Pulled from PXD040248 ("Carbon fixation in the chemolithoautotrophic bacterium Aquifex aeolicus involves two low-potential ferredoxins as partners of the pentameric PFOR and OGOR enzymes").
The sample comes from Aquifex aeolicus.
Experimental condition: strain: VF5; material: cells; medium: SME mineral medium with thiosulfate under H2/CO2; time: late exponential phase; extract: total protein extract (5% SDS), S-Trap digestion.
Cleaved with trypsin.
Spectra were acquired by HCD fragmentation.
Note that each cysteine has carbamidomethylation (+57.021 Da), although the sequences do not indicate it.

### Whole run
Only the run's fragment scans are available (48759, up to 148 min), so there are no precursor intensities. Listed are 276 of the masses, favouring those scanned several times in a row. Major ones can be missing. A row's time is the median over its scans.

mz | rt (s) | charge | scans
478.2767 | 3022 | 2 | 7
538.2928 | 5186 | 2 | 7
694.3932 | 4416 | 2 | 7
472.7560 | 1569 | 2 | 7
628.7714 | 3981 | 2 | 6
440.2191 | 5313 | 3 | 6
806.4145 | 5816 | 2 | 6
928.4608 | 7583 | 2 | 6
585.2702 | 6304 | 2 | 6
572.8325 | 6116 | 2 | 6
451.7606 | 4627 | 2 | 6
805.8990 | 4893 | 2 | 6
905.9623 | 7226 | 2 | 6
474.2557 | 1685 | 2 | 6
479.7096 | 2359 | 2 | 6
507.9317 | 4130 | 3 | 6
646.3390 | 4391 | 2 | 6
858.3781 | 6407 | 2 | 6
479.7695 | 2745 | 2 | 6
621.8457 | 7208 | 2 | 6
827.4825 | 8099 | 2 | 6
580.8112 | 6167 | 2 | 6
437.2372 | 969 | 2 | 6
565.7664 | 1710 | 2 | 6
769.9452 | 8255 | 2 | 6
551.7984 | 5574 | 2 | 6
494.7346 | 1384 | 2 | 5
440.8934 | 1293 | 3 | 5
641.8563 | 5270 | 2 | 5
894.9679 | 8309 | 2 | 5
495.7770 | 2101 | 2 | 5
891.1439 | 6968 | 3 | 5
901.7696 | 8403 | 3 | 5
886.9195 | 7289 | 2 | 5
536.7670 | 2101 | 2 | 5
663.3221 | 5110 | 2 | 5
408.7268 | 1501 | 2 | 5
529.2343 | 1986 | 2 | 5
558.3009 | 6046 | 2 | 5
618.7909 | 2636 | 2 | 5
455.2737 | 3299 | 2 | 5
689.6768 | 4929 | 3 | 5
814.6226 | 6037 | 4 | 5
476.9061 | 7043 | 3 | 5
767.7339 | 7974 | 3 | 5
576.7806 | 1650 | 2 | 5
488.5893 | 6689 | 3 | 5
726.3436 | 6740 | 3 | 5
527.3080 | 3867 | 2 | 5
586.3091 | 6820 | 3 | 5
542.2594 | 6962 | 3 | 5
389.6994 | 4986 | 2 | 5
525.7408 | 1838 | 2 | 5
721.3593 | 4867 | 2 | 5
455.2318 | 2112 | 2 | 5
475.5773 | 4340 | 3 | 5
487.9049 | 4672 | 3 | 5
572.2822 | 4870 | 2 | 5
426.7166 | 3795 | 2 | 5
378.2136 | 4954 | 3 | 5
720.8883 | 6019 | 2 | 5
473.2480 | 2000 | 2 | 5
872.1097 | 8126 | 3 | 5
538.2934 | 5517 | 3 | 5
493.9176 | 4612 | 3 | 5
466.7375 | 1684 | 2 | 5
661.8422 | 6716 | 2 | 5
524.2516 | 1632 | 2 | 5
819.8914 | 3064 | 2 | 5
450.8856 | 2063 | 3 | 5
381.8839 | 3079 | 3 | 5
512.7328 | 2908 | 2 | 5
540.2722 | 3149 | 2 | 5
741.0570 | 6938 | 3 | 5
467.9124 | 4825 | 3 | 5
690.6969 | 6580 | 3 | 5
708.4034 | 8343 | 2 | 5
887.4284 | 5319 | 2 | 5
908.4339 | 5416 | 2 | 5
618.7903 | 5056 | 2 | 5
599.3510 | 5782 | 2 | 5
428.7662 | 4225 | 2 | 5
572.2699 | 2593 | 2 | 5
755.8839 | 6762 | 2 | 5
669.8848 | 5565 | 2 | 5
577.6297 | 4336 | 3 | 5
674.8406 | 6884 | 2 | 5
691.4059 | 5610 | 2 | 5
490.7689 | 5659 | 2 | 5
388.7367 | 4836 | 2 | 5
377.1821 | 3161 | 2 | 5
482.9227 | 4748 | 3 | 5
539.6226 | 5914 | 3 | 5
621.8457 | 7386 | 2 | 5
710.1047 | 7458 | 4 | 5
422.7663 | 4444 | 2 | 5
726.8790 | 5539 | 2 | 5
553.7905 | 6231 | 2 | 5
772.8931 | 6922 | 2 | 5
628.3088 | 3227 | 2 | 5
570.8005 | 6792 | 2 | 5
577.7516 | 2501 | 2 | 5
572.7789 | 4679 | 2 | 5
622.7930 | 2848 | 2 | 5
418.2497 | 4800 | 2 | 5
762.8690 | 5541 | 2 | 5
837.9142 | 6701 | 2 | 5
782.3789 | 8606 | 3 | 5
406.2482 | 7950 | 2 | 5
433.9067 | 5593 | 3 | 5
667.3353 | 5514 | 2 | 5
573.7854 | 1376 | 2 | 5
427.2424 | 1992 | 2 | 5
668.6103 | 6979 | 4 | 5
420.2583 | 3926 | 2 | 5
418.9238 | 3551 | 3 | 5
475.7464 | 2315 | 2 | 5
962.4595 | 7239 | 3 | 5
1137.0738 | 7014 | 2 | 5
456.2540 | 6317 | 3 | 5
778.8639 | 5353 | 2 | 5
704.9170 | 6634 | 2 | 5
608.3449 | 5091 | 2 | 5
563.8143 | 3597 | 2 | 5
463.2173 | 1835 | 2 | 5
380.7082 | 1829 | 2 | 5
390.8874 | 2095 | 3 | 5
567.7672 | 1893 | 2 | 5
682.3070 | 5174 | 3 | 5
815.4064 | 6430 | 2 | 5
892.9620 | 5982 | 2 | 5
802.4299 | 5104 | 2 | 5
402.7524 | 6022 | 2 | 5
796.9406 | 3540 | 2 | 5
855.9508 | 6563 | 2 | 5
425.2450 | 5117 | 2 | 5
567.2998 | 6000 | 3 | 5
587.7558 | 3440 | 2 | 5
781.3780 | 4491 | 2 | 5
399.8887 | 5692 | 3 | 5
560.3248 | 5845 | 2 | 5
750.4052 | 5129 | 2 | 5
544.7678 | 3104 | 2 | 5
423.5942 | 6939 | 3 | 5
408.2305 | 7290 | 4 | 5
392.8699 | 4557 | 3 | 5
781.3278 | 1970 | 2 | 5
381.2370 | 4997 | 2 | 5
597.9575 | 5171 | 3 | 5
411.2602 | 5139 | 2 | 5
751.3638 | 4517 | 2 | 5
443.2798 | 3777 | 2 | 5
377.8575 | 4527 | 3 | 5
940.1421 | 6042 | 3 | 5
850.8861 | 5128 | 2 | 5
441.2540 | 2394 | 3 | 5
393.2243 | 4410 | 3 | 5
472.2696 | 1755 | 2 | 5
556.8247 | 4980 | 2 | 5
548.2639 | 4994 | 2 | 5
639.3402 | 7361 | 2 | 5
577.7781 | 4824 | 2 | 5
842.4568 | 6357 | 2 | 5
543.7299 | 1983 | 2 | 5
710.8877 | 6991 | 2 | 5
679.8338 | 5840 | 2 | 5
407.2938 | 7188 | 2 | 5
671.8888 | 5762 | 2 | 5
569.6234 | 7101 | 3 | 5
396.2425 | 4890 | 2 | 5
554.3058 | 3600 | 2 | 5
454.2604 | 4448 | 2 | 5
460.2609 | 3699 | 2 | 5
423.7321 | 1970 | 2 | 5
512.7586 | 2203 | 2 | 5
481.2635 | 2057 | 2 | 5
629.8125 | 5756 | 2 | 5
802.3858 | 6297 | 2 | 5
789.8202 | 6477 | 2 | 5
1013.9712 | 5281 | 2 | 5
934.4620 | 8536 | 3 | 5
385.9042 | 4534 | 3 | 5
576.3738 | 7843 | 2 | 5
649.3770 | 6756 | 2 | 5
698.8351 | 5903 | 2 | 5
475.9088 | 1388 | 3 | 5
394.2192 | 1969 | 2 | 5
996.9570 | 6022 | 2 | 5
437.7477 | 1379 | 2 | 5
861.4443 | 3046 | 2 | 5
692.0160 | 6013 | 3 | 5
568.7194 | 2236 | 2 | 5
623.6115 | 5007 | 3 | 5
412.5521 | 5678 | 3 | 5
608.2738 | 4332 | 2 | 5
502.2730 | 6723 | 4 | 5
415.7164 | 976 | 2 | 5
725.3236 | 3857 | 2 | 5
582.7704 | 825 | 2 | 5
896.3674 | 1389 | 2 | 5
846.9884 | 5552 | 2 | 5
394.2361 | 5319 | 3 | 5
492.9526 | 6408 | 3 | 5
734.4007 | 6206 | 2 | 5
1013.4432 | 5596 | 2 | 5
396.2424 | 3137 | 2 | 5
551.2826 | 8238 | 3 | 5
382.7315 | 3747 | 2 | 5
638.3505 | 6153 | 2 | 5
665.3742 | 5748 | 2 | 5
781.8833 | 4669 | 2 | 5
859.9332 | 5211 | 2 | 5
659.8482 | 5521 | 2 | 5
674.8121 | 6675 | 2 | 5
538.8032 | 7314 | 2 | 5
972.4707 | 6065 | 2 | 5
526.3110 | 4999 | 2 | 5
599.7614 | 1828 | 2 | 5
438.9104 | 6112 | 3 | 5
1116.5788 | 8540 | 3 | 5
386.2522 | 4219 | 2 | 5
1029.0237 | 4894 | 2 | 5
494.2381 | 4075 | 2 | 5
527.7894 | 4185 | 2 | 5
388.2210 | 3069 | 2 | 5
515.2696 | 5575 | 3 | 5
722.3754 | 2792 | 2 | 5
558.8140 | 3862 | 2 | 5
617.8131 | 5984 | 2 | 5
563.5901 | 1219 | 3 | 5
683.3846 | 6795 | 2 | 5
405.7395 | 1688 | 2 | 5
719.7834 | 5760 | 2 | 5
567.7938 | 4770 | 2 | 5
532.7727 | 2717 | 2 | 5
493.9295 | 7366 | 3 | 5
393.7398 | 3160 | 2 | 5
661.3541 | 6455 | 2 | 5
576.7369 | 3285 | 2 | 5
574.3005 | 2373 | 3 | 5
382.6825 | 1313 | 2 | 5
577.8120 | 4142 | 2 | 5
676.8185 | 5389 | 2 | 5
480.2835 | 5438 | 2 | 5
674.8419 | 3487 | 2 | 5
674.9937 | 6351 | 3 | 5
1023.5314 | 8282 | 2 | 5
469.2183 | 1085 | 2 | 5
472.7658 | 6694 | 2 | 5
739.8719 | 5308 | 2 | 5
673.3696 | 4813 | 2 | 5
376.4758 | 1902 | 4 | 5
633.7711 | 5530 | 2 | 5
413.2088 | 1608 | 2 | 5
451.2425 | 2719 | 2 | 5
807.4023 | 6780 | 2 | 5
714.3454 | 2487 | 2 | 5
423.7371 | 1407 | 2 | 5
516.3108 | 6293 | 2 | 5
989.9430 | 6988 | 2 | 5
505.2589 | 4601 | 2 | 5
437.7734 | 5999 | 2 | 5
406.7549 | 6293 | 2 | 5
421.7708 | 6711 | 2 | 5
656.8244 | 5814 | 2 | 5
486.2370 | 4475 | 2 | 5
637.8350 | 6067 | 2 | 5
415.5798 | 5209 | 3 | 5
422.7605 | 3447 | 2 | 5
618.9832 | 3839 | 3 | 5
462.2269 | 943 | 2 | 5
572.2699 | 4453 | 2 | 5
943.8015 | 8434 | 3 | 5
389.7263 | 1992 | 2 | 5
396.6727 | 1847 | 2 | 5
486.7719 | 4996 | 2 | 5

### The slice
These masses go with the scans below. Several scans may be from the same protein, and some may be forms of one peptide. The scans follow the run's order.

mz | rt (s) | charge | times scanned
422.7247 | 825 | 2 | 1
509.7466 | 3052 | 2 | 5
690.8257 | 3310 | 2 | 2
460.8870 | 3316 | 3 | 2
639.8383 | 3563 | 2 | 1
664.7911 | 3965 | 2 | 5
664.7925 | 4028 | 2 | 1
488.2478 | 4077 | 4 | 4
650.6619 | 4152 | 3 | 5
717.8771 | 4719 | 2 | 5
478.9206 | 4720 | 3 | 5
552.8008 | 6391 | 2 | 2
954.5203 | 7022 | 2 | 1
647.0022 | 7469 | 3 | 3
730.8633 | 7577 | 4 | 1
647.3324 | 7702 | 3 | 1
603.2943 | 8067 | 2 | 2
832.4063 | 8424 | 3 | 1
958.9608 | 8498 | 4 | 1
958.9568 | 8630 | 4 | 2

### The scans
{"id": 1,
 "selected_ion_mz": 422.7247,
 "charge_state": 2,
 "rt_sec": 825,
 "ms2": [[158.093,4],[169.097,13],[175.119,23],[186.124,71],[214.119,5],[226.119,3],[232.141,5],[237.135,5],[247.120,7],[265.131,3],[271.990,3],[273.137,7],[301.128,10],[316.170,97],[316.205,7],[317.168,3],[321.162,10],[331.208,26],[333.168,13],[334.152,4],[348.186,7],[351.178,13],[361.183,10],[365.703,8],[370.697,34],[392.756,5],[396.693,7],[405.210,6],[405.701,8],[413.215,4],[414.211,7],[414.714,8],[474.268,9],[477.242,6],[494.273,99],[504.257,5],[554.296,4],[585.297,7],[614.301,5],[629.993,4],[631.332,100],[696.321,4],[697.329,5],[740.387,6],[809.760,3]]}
Rank 1: NVHYGVR
Estimated probability: 0.99
Runners-up: none close
From: Transketolase (tkt, O67642)
Interpreted peaks: y5 (631.332), y4 (494.273), y5 2+ (316.170), a2 (186.124), y3 (331.208), y1 (175.119), b3-H2O (333.168), b3 (351.178), int. HY (301.128), y6 2+ (365.703), int. HY-CO (273.137), prec-NH3 2+ (414.211), y4-NH3 (477.242), b2 (214.119), int. VH (237.135), y5-NH3 (614.301), b3-NH3 (334.152), y1-NH3 (158.093)

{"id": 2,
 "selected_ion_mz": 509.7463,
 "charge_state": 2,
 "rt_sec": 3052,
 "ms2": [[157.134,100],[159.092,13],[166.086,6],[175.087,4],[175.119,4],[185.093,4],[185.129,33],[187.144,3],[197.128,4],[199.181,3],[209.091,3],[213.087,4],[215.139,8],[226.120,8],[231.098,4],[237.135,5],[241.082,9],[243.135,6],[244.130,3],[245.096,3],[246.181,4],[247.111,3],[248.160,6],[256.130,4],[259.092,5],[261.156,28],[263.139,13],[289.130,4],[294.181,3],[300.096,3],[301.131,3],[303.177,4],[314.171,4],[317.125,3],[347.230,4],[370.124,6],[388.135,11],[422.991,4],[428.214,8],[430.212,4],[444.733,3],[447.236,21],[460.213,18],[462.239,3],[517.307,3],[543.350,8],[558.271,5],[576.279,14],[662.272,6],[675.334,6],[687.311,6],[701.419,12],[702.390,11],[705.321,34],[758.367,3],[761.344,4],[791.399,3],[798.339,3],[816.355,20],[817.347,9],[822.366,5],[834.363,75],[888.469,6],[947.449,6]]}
Rank 1: ALEEEWNK
Estimated probability: 0.99
Runners-up: none close
From: Transketolase (tkt, O67642)
Interpreted peaks: a2 (157.134), y6 (834.363), y5 (705.321), b2 (185.129), y2 (261.156), y3 (447.236), y6-H2O (816.355), y4 (576.279), immonium W (159.092), int. EEE (388.135), int. EE-H2O (241.082), int. LE-CO (215.139), int. LE (243.135), y5-H2O (687.311), int. EEE-H2O (370.124), y7 (947.449), int. EE (259.092), y4-H2O (558.271), b3 (314.171), y3-NH3 (430.212), int. EE-CO (231.098), y2-NH3 (244.130), int. WN (301.131)

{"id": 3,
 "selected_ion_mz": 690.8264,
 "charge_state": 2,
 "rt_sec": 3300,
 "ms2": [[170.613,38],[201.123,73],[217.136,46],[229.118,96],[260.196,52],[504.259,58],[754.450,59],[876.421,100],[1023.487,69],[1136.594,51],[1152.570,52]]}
Rank 1: VEEFKEDMPTR
Estimated probability: 0.90
Runners-up: none close
From: Transketolase (tkt, O67642)
Interpreted peaks: y7 (876.421), b2 (229.118), a2 (201.123), y8 (1023.487), y4 (504.259)

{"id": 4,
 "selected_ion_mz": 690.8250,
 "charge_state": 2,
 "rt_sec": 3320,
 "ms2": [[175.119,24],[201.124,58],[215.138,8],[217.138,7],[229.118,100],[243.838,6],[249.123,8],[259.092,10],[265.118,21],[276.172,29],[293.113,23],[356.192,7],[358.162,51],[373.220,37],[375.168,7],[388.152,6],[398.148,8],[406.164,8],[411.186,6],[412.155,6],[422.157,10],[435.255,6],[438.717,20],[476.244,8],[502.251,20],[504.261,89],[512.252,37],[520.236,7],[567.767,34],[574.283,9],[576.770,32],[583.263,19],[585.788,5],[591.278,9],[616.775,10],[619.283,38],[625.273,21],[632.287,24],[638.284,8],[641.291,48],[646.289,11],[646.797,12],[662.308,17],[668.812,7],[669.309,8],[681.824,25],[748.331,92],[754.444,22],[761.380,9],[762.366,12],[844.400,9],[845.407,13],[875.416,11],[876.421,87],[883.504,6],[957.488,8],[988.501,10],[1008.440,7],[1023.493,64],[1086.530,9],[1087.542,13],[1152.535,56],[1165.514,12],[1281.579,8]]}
The same precursor as scan 3 and at about the same time. Recurring here: scan 3's b2, y4, y7 and y8.
Rank 1: VEEFKEDMPTR
Estimated probability: 0.99
Runners-up: none close
From: Transketolase (tkt, O67642)
Interpreted peaks: b2 (229.118), y6 (748.331), y4 (504.261), y7 (876.421), y8 (1023.493), a2 (201.124), y9 (1152.535), b3 (358.162), y10 2+ (641.291), y5 (619.283), y8 2+ (512.252), y3 (373.220), y9-H2O 2+ (567.767), y9 2+ (576.770), int. FK (276.172), prec-H2O 2+ (681.824), y1 (175.119), y10-H2O 2+ (632.287), y7 2+ (438.717), b6 (762.366), int. EE (259.092), y10 (1281.579), int. EEF (406.164), y3-NH3 (356.192), b8 (1008.440), int. EEF-H2O (388.152)

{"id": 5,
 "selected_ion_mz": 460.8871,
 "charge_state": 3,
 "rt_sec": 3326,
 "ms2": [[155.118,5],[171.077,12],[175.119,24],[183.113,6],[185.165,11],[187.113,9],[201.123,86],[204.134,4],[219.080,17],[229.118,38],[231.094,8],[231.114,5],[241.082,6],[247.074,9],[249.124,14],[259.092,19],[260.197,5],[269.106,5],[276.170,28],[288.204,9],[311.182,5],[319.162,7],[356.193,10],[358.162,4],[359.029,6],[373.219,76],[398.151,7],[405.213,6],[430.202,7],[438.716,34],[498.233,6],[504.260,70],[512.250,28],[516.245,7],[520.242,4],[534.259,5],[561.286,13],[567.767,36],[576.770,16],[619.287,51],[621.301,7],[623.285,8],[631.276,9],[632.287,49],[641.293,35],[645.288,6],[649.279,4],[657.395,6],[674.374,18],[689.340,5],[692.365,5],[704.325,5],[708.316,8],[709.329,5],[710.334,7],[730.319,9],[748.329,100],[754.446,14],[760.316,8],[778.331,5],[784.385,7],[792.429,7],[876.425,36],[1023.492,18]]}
Same neutral mass as scan 3, at another charge and at about the same time. Recurring here: scan 3's b2, y4, y7 and y8.
Rank 1: VEEFKEDMPTR
Estimated probability: 0.99
Runners-up: none close
From: Transketolase (tkt, O67642)
Interpreted peaks: y6 (748.329), a2 (201.123), y3 (373.219), y4 (504.260), y5 (619.287), y10-H2O 2+ (632.287), b2 (229.118), y9-H2O 2+ (567.767), y7 (876.425), y10 2+ (641.293), y7 2+ (438.716), y8 2+ (512.250), y2 (276.170), y1 (175.119), int. EE (259.092), y8 (1023.492), int. DM-CO (219.080), y9 2+ (576.770), y3-NH3 (356.193), int. DM (247.074), y3 2+ (187.113), y6-H2O (730.319), int. EFK (405.213), int. EE-H2O (241.082), int. EEFK (534.259), b3 (358.162), int. FKED (520.242)

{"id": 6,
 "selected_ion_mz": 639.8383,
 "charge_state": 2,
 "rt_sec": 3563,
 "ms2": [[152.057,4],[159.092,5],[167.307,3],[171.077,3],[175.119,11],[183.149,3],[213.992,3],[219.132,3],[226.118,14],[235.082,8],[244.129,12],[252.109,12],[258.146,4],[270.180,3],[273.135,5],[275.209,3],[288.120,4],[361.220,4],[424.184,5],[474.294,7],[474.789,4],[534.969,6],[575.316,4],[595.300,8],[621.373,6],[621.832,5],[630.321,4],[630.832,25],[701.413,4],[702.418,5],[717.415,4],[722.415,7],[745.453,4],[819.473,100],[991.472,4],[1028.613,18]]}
Rank 1: ESDKPTFISVR
Estimated probability: 0.99
Runners-up: none close
From: Transketolase (tkt, O67642)
Interpreted peaks: y7 (819.473), prec-H2O 2+ (630.832), int. DK (244.129), y1 (175.119), y6 (722.415), y5 (621.373), y3 (361.220), y10 2+ (575.316)

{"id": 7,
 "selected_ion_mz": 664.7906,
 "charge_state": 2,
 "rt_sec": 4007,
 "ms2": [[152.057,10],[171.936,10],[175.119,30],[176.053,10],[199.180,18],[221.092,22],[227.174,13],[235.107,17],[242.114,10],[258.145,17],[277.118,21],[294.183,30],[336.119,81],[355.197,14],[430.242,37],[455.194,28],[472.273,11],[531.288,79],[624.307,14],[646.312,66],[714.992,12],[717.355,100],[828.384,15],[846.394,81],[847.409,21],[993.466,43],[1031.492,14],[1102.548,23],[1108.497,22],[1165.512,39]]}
Rank 1: YGDFEADTPTGR
Estimated probability: 0.99
Runners-up: none close
From: Transketolase (tkt, O67642)
Interpreted peaks: y7 (717.355), b3 (336.119), y8 (846.394), y5 (531.288), y6 (646.312), y9 (993.466), y11 (1165.512), y4 (430.242), y1 (175.119), y10 (1108.497), b2 (221.092), int. FE (277.118), y8-H2O (828.384)

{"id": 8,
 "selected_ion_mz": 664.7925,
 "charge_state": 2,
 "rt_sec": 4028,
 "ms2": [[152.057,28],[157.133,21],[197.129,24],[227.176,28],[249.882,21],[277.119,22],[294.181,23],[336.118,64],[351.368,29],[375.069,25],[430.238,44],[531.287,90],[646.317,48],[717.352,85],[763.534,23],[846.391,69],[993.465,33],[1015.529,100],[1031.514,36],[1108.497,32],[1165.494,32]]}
Same precursor as scan 7 and at about the same time. The peaks in common include scan 7's y4, y5, y6, y7, y8, y9, y10 and y11.
Rank 1: YGDFEADTPTGR
Estimated probability: 0.99
Runners-up: none close
From: Transketolase (tkt, O67642)
Interpreted peaks: y5 (531.287), y7 (717.352), y8 (846.391), b3 (336.118), y6 (646.317), y4 (430.238), y9 (993.465), y10 (1108.497), y11 (1165.494), int. FE (277.119)

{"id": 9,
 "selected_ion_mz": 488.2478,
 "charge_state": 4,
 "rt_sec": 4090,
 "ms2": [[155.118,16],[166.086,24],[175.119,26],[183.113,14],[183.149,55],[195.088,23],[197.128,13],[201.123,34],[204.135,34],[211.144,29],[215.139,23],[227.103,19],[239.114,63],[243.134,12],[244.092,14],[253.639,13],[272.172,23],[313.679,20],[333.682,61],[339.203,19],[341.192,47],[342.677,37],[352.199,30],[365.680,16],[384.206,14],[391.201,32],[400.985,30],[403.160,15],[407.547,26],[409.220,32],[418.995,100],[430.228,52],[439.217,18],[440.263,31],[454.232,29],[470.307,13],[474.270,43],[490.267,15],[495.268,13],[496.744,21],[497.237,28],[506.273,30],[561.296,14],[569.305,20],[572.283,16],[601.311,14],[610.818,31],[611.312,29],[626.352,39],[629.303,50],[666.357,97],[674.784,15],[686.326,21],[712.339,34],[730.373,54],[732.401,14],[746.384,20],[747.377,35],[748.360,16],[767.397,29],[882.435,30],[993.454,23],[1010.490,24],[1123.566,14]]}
Rank 1: THIGYGTPLQDTPEVHGK
Estimated probability: 0.99
Runners-up: none close
From: Transketolase (tkt, O67642)
Interpreted peaks: y6 (666.357), b2 (239.114), y6 2+ (333.682), int. PL-CO (183.149), b6 (629.303), y3 (341.192), y2 (204.135), b7-H2O (712.339), b4 (409.220), y4 (440.263), y11 2+ (610.818), y8 (882.435), b3 (352.199), int. PLQD (454.232), y7 (767.397), int. PL (211.144), y9-NH3 2+ (497.237), y11 3+ (407.547), y9 (1010.490), int. HG (195.088), y9-NH3 (993.454), y9-H2O 2+ (496.744), y5 (569.305), int. PE (227.103), int. PLQ (339.203), b5 (572.283), b7 2+ (365.680), y7 2+ (384.206), a6 (601.311), y10 (1123.566), int. QD (244.092)

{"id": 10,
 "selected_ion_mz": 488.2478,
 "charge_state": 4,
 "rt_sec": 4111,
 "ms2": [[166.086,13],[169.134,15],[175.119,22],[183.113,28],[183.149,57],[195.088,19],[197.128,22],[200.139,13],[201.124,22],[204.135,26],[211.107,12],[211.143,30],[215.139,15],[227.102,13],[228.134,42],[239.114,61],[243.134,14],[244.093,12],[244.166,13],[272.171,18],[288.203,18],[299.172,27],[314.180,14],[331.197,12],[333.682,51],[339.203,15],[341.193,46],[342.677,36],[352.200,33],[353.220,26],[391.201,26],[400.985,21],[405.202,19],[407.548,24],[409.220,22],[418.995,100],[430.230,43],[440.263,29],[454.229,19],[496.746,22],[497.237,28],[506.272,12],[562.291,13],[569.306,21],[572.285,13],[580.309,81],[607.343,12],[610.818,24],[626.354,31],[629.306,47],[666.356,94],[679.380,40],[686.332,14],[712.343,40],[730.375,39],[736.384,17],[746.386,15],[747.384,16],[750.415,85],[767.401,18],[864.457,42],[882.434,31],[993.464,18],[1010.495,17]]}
The same precursor as scan 9 and at about the same time. Shared peaks include scan 9's y5, y6, y6 2+, y7, y8, y9, y11 2+ and y11 3+.
Rank 1: THIGYGTPLQDTPEVHGK
Estimated probability: 0.99
Runners-up: none close
From: Transketolase (tkt, O67642)
Interpreted peaks: y6 (666.356), b2 (239.114), y6 2+ (333.682), b6 (629.306), y3 (341.193), b7-H2O (712.343), b3 (352.200), y8 (882.434), y4 (440.263), y9-NH3 2+ (497.237), int. IGYG (391.201), y2 (204.135), y11 2+ (610.818), y11 3+ (407.548), b4 (409.220), y9-H2O 2+ (496.746), y5 (569.306), b8-H2O 2+ (405.202), int. PLQD (454.229), y9-NH3 (993.464), y7 (767.401), y9 (1010.495), int. PLQ (339.203), b5 (572.285), y10 2+ (562.291)

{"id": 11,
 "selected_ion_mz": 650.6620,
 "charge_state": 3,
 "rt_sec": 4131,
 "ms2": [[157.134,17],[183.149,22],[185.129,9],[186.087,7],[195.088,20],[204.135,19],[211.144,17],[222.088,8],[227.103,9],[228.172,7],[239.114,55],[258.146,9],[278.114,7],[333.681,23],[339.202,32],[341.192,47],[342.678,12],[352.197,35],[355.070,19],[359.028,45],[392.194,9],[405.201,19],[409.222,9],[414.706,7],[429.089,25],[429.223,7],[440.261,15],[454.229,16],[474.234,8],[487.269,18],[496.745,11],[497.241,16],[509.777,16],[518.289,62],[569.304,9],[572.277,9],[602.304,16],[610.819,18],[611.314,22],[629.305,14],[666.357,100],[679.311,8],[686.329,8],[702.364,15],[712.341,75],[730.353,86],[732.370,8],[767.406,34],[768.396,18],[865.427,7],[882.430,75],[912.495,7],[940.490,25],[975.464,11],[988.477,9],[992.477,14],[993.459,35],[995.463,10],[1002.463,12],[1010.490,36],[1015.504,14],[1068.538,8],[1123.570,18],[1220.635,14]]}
The same neutral mass as scan 9, in a different charge state. Shared peaks include that scan's y5, y6, y6 2+, y7, y8, y9, y10 and y11 2+.
Rank 1: THIGYGTPLQDTPEVHGK
Estimated probability: 0.99
Runners-up: none close
From: Transketolase (tkt, O67642)
Interpreted peaks: y6 (666.357), b7 (730.353), y8 (882.430), b7-H2O (712.341), b2 (239.114), y3 (341.192), y9 (1010.490), y9-NH3 (993.459), b3 (352.197), y7 (767.406), int. PLQ (339.202), b9 (940.490), y6 2+ (333.681), int. PL-CO (183.149), int. HG (195.088), b8-H2O 2+ (405.201), y2 (204.135), y11 2+ (610.819), y10 (1123.570), int. PL (211.144), y11-NH3 2+ (602.304), int. PLQD (454.229), y9-NH3 2+ (497.241), y4 (440.261), b6 (629.305), y11 (1220.635), y9-H2O (992.477), y9-H2O 2+ (496.745), int. PE (227.103), b5 (572.277), b4 (409.222), y5 (569.304), b10 (1068.538), a9 (912.495), int. GYG (278.114)

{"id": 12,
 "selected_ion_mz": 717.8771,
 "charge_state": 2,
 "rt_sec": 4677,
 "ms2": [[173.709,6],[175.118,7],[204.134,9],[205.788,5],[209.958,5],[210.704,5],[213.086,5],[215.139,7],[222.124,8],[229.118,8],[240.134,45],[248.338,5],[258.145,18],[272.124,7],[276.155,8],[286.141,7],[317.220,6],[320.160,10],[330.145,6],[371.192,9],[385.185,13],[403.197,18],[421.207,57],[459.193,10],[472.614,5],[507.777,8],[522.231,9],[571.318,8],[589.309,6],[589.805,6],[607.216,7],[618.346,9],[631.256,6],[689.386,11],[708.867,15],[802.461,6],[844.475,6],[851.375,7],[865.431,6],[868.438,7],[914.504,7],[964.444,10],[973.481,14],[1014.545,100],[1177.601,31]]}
Rank 1: EKYPDLAQTLEK
Estimated probability: 0.99
Runners-up: none close
From: Transketolase (tkt, O67642)
Interpreted peaks: y9 (1014.545), b3 (421.207), b2-H2O (240.134), y10 (1177.601), b3-H2O (403.197), b2 (258.145), prec-H2O 2+ (708.867), y6 (689.386), y5 (618.346), int. DL (229.118), y9 2+ (507.777), y2 (276.155), int. TL (215.139), y10 2+ (589.309), y7 (802.461), int. PD (213.086)

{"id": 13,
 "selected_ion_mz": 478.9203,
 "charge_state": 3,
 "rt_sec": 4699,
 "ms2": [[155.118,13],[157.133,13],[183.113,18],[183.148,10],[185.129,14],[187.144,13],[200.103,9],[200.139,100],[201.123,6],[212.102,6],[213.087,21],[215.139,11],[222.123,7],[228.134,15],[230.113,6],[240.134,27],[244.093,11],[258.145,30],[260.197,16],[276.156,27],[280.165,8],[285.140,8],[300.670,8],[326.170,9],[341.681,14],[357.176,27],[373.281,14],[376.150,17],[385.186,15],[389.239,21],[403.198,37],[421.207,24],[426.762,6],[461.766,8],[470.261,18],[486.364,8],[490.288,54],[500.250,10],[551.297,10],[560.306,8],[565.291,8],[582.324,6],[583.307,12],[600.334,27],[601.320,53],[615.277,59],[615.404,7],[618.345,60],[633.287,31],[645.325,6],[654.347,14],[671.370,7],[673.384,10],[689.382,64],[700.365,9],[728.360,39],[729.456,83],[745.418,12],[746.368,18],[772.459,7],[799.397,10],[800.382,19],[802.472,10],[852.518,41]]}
The same neutral mass as scan 12, in a different charge state and at about the same time. The peaks in common include scan 12's b2, b3, y2, y5, y6 and y7.
Rank 1: EKYPDLAQTLEK
Estimated probability: 0.99
Runners-up: none close
From: Transketolase (tkt, O67642)
Interpreted peaks: y6 (689.382), y5 (618.345), b5-H2O (615.277), y4 (490.288), y5-NH3 (601.320), b6-H2O (728.360), b3-H2O (403.198), b5 (633.287), b2 (258.145), y2 (276.156), y5-H2O (600.334), b2-H2O (240.134), b3 (421.207), int. PD (213.087), y3 (389.239), b7-NH3 (800.382), b6 (746.368), int. YPD (376.150), int. LA (185.129), int. LA-CO (157.133), int. TL-CO (187.144), int. TL (215.139), y7 (802.472), b4-H2O (500.250), b7-H2O (799.397), int. PDL (326.170), int. AQ (200.103), y5-H2O 2+ (300.670), y6-H2O (671.370), int. QT (230.113), int. QT-H2O (212.102)

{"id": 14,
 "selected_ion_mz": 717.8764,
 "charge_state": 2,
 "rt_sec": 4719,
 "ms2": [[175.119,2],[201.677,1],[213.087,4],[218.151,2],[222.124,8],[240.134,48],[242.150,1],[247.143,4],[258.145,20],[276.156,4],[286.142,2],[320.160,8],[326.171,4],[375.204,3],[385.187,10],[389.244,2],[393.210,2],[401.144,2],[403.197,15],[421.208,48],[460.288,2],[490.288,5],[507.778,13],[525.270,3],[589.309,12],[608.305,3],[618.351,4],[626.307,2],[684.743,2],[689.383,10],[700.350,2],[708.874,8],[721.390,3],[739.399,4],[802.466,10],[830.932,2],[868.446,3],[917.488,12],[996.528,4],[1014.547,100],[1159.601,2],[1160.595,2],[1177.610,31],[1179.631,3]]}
The same neutral mass as scan 13, at another charge and at about the same time. Shared peaks include scan 13's b2, b3, y2, y3, y4, y5, y6 and y7.
Rank 1: EKYPDLAQTLEK
Estimated probability: 0.99
Runners-up: none close
From: Transketolase (tkt, O67642)
Interpreted peaks: y9 (1014.547), b2-H2O (240.134), b3 (421.208), y10 (1177.610), b2 (258.145), b3-H2O (403.197), y9 2+ (507.778), y10 2+ (589.309), y8 (917.488), y7 (802.466), y6 (689.383), prec-H2O 2+ (708.874), y4 (490.288), y2 (276.156), y5 (618.351), y9-H2O (996.528), int. PD (213.087), int. PDL (326.171), int. PDLAQ (525.270), a3 (393.210), b10 13C (1160.595), b10 (1159.601), y3 (389.244)

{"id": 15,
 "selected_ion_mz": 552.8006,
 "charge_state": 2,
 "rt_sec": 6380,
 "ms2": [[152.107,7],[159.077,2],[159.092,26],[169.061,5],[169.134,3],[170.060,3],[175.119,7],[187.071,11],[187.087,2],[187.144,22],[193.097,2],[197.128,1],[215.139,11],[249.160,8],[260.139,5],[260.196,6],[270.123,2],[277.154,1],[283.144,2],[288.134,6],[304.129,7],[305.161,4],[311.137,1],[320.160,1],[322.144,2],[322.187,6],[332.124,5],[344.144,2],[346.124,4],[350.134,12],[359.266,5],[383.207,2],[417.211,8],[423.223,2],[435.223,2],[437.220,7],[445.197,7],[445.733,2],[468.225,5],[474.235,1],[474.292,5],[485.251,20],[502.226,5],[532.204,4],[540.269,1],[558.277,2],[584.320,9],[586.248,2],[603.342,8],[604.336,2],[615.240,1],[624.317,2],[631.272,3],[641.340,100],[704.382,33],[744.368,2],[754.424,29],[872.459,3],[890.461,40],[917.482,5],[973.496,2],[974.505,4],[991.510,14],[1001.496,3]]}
Rank 1: LTWTEDVLK
Estimated probability: 0.99
Runners-up: none close
From: Transketolase (tkt, O67642)
Interpreted peaks: y7 (890.461), y6 (704.382), immonium W (159.092), a2 (187.144), y8 (991.510), b2 (215.139), y7-NH3 2+ (437.220), y2 (260.196), y3 (359.266), y4 (474.292), int. TED (346.124), int. WTED (532.204), y7-H2O (872.459), y8-H2O (973.496), y7 2+ (445.733), int. EDV (344.144), b3-H2O (383.207), b2-H2O (197.128)
Looks chimeric with: EGYIGVYFR, charge 2, m/z 552.28; its peaks: y1 (175.119), b2 (187.071), y2 (322.187), b3 (350.134), y3 (485.251), y4 (584.320), y5 (641.340), y6 (754.424), y7 (917.482), y8 (974.505)

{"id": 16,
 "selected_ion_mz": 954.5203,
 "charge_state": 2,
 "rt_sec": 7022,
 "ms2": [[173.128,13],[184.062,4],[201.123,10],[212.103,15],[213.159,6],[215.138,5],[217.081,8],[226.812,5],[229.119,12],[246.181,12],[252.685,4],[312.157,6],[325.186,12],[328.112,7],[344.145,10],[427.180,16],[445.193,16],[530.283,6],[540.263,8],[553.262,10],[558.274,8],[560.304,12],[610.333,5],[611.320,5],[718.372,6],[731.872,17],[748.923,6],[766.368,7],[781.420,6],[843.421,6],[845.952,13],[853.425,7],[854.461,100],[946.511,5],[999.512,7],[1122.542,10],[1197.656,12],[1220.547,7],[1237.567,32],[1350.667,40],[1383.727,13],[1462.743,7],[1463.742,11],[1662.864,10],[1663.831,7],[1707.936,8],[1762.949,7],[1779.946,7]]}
Rank 1: SIPNLWVVRPADANEVK
Estimated probability: 0.99
Runners-up: none close
From: Transketolase (tkt, O67642)
Interpreted peaks: y15 2+ (854.461), a2 (173.128), y15-NH3 2+ (845.952), y12 (1383.727), y11 (1197.656), y5 (560.304), int. IPN (325.186), y2 (246.181), b2 (201.123), b15 (1662.864), y15 (1707.936), y9 (999.512), y13 2+ (748.923), y8 (843.421), int. PNLWV (610.333)
Looks chimeric with: VEDTILDENLNVNYEK, charge 2, m/z 954.47; its peaks: b2 (229.119), b3 (344.145), b4 (445.193), y4 (553.262), b5 (558.274), y6 (766.368), y9 (1122.542), y10 (1237.567), y12 (1463.742)

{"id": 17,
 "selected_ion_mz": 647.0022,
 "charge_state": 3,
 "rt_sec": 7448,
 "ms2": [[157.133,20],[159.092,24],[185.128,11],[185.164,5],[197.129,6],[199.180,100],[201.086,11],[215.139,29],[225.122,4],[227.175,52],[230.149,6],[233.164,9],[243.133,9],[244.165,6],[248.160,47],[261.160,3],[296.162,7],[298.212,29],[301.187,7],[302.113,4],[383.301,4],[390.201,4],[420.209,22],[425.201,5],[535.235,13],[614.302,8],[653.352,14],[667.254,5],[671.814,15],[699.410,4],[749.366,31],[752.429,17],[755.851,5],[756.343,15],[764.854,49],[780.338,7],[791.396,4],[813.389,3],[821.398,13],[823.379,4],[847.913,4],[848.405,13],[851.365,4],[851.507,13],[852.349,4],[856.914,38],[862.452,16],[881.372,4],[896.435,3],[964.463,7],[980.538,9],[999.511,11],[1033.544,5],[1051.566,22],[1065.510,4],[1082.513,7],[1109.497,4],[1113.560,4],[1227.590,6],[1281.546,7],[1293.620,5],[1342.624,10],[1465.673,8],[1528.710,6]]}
Rank 1: LIAIWDNNHITIDGDTK
Estimated probability: 0.99
Runners-up: none close
From: Transketolase (tkt, O67642)
Interpreted peaks: a2 (199.180), b2 (227.175), y13 2+ (764.854), y2 (248.160), y15 2+ (856.914), y7 (749.366), b3 (298.212), int. IT (215.139), immonium W (159.092), y4 (420.209), int. IA-CO (157.133), y8 (862.452), y12 2+ (671.814), y13-NH3 2+ (756.343), y14 2+ (821.398), y15-NH3 2+ (848.405), y5 (535.235), int. IA (185.128), y9 (999.511), y12 (1342.624), y11 2+ (614.302), y13 (1528.710), y2-H2O (230.149), int. IT-H2O (197.129), y11 (1227.590), y13-H2O 2+ (755.851), y10 (1113.560), int. WD (302.113), y15-H2O 2+ (847.913)

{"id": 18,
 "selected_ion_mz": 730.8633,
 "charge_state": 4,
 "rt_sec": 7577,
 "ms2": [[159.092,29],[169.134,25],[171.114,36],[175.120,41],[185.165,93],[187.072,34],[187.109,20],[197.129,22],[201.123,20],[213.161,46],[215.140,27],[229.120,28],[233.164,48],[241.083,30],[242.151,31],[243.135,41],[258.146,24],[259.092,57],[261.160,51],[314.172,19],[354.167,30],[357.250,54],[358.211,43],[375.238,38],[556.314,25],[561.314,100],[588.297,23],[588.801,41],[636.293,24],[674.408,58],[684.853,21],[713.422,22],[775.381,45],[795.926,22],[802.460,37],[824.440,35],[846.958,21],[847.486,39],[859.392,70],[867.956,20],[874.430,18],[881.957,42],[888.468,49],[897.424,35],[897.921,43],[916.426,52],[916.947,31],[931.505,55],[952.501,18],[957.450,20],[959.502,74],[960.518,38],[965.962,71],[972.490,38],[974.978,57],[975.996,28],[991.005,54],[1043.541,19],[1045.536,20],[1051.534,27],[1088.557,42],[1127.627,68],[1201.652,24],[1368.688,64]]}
Rank 1: VYSHDSIGLGEDGPTHQPVEQLWSLR
Estimated probability: 0.90
Runners-up: none close
From: Transketolase (tkt, O67642)
Interpreted peaks: y4 (561.314), y17-H2O 2+ (965.962), b8 (859.392), y9 (1127.627), y5 (674.408), y17 2+ (974.978), y7 (931.505), b17 2+ 13C (897.921), y3-NH3 (358.211), y15 2+ (881.957), y1 (175.120), b9 (972.490), y3 (375.238), y6 (802.460), y14 2+ (824.440), b17 2+ (897.424), immonium W (159.092), y19-NH3 2+ (1051.534), int. SIG (258.146), y15 3+ (588.297), y13 2+ (795.926)

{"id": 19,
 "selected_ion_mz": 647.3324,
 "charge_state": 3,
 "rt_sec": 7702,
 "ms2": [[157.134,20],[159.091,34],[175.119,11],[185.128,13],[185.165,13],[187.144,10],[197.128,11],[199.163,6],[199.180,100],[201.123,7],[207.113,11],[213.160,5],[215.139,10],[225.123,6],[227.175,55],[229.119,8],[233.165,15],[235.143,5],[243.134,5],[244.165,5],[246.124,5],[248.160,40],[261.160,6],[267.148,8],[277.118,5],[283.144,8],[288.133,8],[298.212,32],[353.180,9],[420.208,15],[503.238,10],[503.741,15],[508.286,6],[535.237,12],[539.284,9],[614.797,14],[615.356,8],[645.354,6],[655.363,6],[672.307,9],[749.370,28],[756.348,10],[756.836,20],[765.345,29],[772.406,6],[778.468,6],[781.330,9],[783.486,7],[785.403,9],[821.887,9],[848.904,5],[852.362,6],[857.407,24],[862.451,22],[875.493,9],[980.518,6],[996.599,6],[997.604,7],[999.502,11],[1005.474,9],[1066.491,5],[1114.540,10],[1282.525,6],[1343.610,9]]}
Relative to scan 17, this peptide measures about 0.99 Da heavier. Recurring here: that scan's b2, b3, y2, y4, y5, y7, y8 and y9. Shifted by that mass, divided by the ion's charge: that scan's y10 to 1114.540, y11 2+ to 614.797, y12 to 1343.610, y12 2+ to 672.307, y13 2+ to 765.345.
Rank 1: LIAIWDNN[+0.9840]HITIDGDTK
Estimated probability: 0.85
Runners-up: LIAIWDN[+0.9840]NHITIDGDTK (prob. 0.15)
Too few site-determining ions to place the modification firmly.
From: Transketolase (tkt, O67642)
Interpreted peaks (best match): a2 (199.180), b2 (227.175), y2 (248.160), immonium W (159.091), b3 (298.212), y13 2+ (765.345), y7 (749.370), y15 2+ (857.407), y8 (862.451), int. IA-CO (157.134), y13-NH3 2+ (756.836), y4 (420.208), y11 2+ (614.797), int. IA (185.128), y5 (535.237), y9 (999.502), int. IT-H2O (197.128), int. IT (215.139), y13-H2O 2+ (756.348), y10 (1114.540), int. IT-CO (187.144), y12 2+ (672.307), y14 2+ (821.887), y12 (1343.610), int. ID (229.119), int. ID-CO (201.123), y15-NH3 2+ (848.904)

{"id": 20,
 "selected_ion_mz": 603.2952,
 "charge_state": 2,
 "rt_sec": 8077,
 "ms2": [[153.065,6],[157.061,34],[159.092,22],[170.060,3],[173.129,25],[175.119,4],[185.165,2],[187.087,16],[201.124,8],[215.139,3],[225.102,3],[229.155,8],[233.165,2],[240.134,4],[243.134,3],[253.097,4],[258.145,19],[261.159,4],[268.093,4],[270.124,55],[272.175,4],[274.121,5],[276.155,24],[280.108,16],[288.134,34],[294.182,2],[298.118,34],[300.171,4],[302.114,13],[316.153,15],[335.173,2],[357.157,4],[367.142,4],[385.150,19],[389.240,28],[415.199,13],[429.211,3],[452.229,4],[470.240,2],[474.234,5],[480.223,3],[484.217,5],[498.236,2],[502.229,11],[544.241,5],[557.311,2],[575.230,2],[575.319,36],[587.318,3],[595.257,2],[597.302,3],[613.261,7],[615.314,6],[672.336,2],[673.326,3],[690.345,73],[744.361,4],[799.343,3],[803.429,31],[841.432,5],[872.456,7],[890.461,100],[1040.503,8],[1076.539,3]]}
Rank 1: EWSLDWLEK
Estimated probability: 0.99
Runners-up: none close
From: Transketolase (tkt, O67642)
Interpreted peaks: y7 (890.461), y5 (690.345), y4 (575.319), a2 (288.134), b2-H2O (298.118), y6 (803.429), y3 (389.240), int. SL-CO (173.129), y2 (276.155), immonium W (159.092), y2-H2O (258.145), b3-H2O (385.150), int. DW (302.114), int. LDW (415.199), int. WSLD (502.229), int. SL (201.124), y7-H2O (872.456), b5-H2O (613.261), int. DWLE (544.241), int. WS (274.121), int. WL (300.171), int. WL-CO (272.175), int. LE (243.134), b6-H2O (799.343), y8 (1076.539), y5-NH3 (673.326), int. LE-CO (215.139), int. WLE (429.211), y4-H2O (557.311), b4-H2O (498.236), y5-H2O (672.336)

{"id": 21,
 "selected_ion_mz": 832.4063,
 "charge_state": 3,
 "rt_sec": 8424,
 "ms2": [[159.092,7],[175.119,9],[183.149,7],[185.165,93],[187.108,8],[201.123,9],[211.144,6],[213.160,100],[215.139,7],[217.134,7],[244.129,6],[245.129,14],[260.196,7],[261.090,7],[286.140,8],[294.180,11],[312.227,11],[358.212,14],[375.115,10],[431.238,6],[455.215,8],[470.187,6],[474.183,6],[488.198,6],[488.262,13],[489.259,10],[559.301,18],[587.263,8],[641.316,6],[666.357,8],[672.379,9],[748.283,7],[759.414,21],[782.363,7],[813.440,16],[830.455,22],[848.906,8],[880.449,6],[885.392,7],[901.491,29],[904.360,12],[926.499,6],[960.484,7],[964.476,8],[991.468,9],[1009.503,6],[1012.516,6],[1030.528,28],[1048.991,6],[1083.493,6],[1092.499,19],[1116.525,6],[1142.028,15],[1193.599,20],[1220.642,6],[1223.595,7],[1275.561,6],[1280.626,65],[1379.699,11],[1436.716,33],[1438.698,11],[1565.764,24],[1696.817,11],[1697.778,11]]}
Rank 1: VLVSDGDLMEGVSYEAASLAGHFK
Estimated probability: 0.99
Runners-up: none close
From: Transketolase (tkt, O67642)
Interpreted peaks: b2 (213.160), a2 (185.165), y12 (1280.626), y14 (1436.716), y9 (901.491), y10 (1030.528), y15 (1565.764), y8 (830.455), y7 (759.414), y11 (1193.599), y21 2+ (1092.499), y5 (559.301), y8-NH3 (813.440), y22 2+ (1142.028), y4 (488.262), b3 (312.227), y16 (1696.817), y13 (1379.699), y2 (294.180), int. SDGD (375.115), int. SL (201.123), y6 (672.379), y19 2+ (991.468), int. GDL (286.140), y16 2+ (848.906), int. VS (187.108), int. ME (261.090), y10-H2O (1012.516), b11 (1116.525), y20 2+ (1048.991), y3 (431.238), y21-H2O 2+ (1083.493), int. GVS (244.129)

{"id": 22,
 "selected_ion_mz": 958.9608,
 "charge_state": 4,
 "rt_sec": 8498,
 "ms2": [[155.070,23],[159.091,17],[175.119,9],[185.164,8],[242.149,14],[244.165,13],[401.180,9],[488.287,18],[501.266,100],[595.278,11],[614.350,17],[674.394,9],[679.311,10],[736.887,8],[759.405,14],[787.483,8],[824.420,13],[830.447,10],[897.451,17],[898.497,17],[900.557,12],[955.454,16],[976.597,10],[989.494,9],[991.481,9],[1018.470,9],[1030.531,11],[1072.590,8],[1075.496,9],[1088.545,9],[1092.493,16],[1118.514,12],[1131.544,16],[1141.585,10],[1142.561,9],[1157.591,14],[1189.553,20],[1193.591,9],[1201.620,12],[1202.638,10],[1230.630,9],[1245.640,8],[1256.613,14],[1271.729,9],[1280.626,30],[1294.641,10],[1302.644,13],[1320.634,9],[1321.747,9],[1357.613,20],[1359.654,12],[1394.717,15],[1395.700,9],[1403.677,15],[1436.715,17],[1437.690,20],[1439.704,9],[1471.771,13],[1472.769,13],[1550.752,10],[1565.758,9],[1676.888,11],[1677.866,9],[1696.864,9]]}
Against scan 21, this peptide measures about 1337.62 Da heavier. Shared peaks include that scan's y8, y10, y11, y12, y14, y15, y19 2+ and y21 2+. Shifted by that mass: scan 21's b2 to 1550.752 (b13 here).
Rank 1: EGYPVIDHYTYVLVSDGDLMEGVSYEAASLAGHFK
Estimated probability: 0.90
Runners-up: none close
From: Transketolase (tkt, O67642)
Interpreted peaks: y12 (1280.626), y23-H2O 2+ (1189.553), b12 (1437.690), y14 (1436.715), y21 2+ (1092.493), int. LAG (242.149), y7 (759.405), y10 (1030.531), b13 (1550.752), y8 (830.447), y11 (1193.591), y15 (1565.758), y19 2+ (991.481), b24 2+ (1320.634)

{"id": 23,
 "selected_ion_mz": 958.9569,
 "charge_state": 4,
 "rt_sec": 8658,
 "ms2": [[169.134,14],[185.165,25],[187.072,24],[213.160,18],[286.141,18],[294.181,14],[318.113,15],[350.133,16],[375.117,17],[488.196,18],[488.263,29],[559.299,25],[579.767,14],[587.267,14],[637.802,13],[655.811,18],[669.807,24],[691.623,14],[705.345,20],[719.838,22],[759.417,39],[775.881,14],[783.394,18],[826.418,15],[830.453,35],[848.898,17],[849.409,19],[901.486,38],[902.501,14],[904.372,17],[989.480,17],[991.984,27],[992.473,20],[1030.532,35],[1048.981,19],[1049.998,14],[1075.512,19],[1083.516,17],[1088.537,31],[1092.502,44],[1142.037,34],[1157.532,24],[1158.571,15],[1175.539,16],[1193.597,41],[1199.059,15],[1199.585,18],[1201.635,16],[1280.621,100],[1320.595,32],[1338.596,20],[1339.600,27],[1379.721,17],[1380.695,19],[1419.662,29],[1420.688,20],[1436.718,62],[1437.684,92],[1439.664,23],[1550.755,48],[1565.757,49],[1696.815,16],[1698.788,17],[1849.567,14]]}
Same precursor as scan 22, but 3 min later. Recurring here: that scan's y7, y8, y10, y11, y12, y14, y15 and y21 2+.
Rank 1: EGYPVIDHYTYVLVSDGDLMEGVSYEAASLAGHFK
Estimated probability: 0.99
Runners-up: none close
From: Transketolase (tkt, O67642)
Interpreted peaks: y12 (1280.621), b12 (1437.684), y14 (1436.718), y15 (1565.757), b13 (1550.755), y21 2+ (1092.502), y11 (1193.597), y7 (759.417), y9 (901.486), y10 (1030.532), y8 (830.453), y22 2+ (1142.037), b24 2+ (1320.595), y4 (488.263), b12-H2O (1419.662), b11 13C (1339.600), int. VI-CO (185.165), y5 (559.299), b2 (187.072), b11 2+ (669.807), b10-H2O (1157.532), b11 (1338.596), y20 2+ (1048.981), y15 2+ (783.394), int. VI (213.160), int. GDL (286.141), y16 2+ (848.898), int. SDGD (375.117), y16 (1696.815), b10 (1175.539), b3 (350.133), b21 2+ (1199.059), int. MEG (318.113), y2 (294.181), b13 2+ (775.881)

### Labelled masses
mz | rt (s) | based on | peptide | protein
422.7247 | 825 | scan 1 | NVHYGVR | tkt
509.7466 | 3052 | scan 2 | ALEEEWNK | tkt
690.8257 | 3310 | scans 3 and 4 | VEEFKEDMPTR | tkt
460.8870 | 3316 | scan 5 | VEEFKEDMPTR | tkt
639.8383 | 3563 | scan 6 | ESDKPTFISVR | tkt
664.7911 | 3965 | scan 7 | YGDFEADTPTGR | tkt
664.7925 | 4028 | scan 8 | YGDFEADTPTGR | tkt
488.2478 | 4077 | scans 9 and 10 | THIGYGTPLQDTPEVHGK | tkt
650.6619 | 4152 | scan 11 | THIGYGTPLQDTPEVHGK | tkt
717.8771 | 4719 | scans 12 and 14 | EKYPDLAQTLEK | tkt
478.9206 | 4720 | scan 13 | EKYPDLAQTLEK | tkt
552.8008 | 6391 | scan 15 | LTWTEDVLK | tkt
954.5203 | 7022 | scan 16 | SIPNLWVVRPADANEVK | tkt
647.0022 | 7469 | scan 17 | LIAIWDNNHITIDGDTK | tkt
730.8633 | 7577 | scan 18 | VYSHDSIGLGEDGPTHQPVEQLWSLR | tkt
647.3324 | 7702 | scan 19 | LIAIWDNN[+0.9840]HITIDGDTK (site uncertain) | tkt
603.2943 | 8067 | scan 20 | EWSLDWLEK | tkt
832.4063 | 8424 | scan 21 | VLVSDGDLMEGVSYEAASLAGHFK | tkt
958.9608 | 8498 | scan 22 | EGYPVIDHYTYVLVSDGDLMEGVSYEAASLAGHFK | tkt
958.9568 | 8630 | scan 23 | EGYPVIDHYTYVLVSDGDLMEGVSYEAASLAGHFK | tkt

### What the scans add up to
- Scans 1, 2, 3, 4, 5, 6, 7, 8, 9, 10, 11, 12, 13, 14, 15, 16, 17, 18, 19, 20, 21, 22 and 23: 14 peptides of Transketolase (tkt, O67642). These scans cover residues 170-204, 208-233, 263-291, 331-338, 345-356, 361-380, 415-433 and 481-523 of its 689 residues.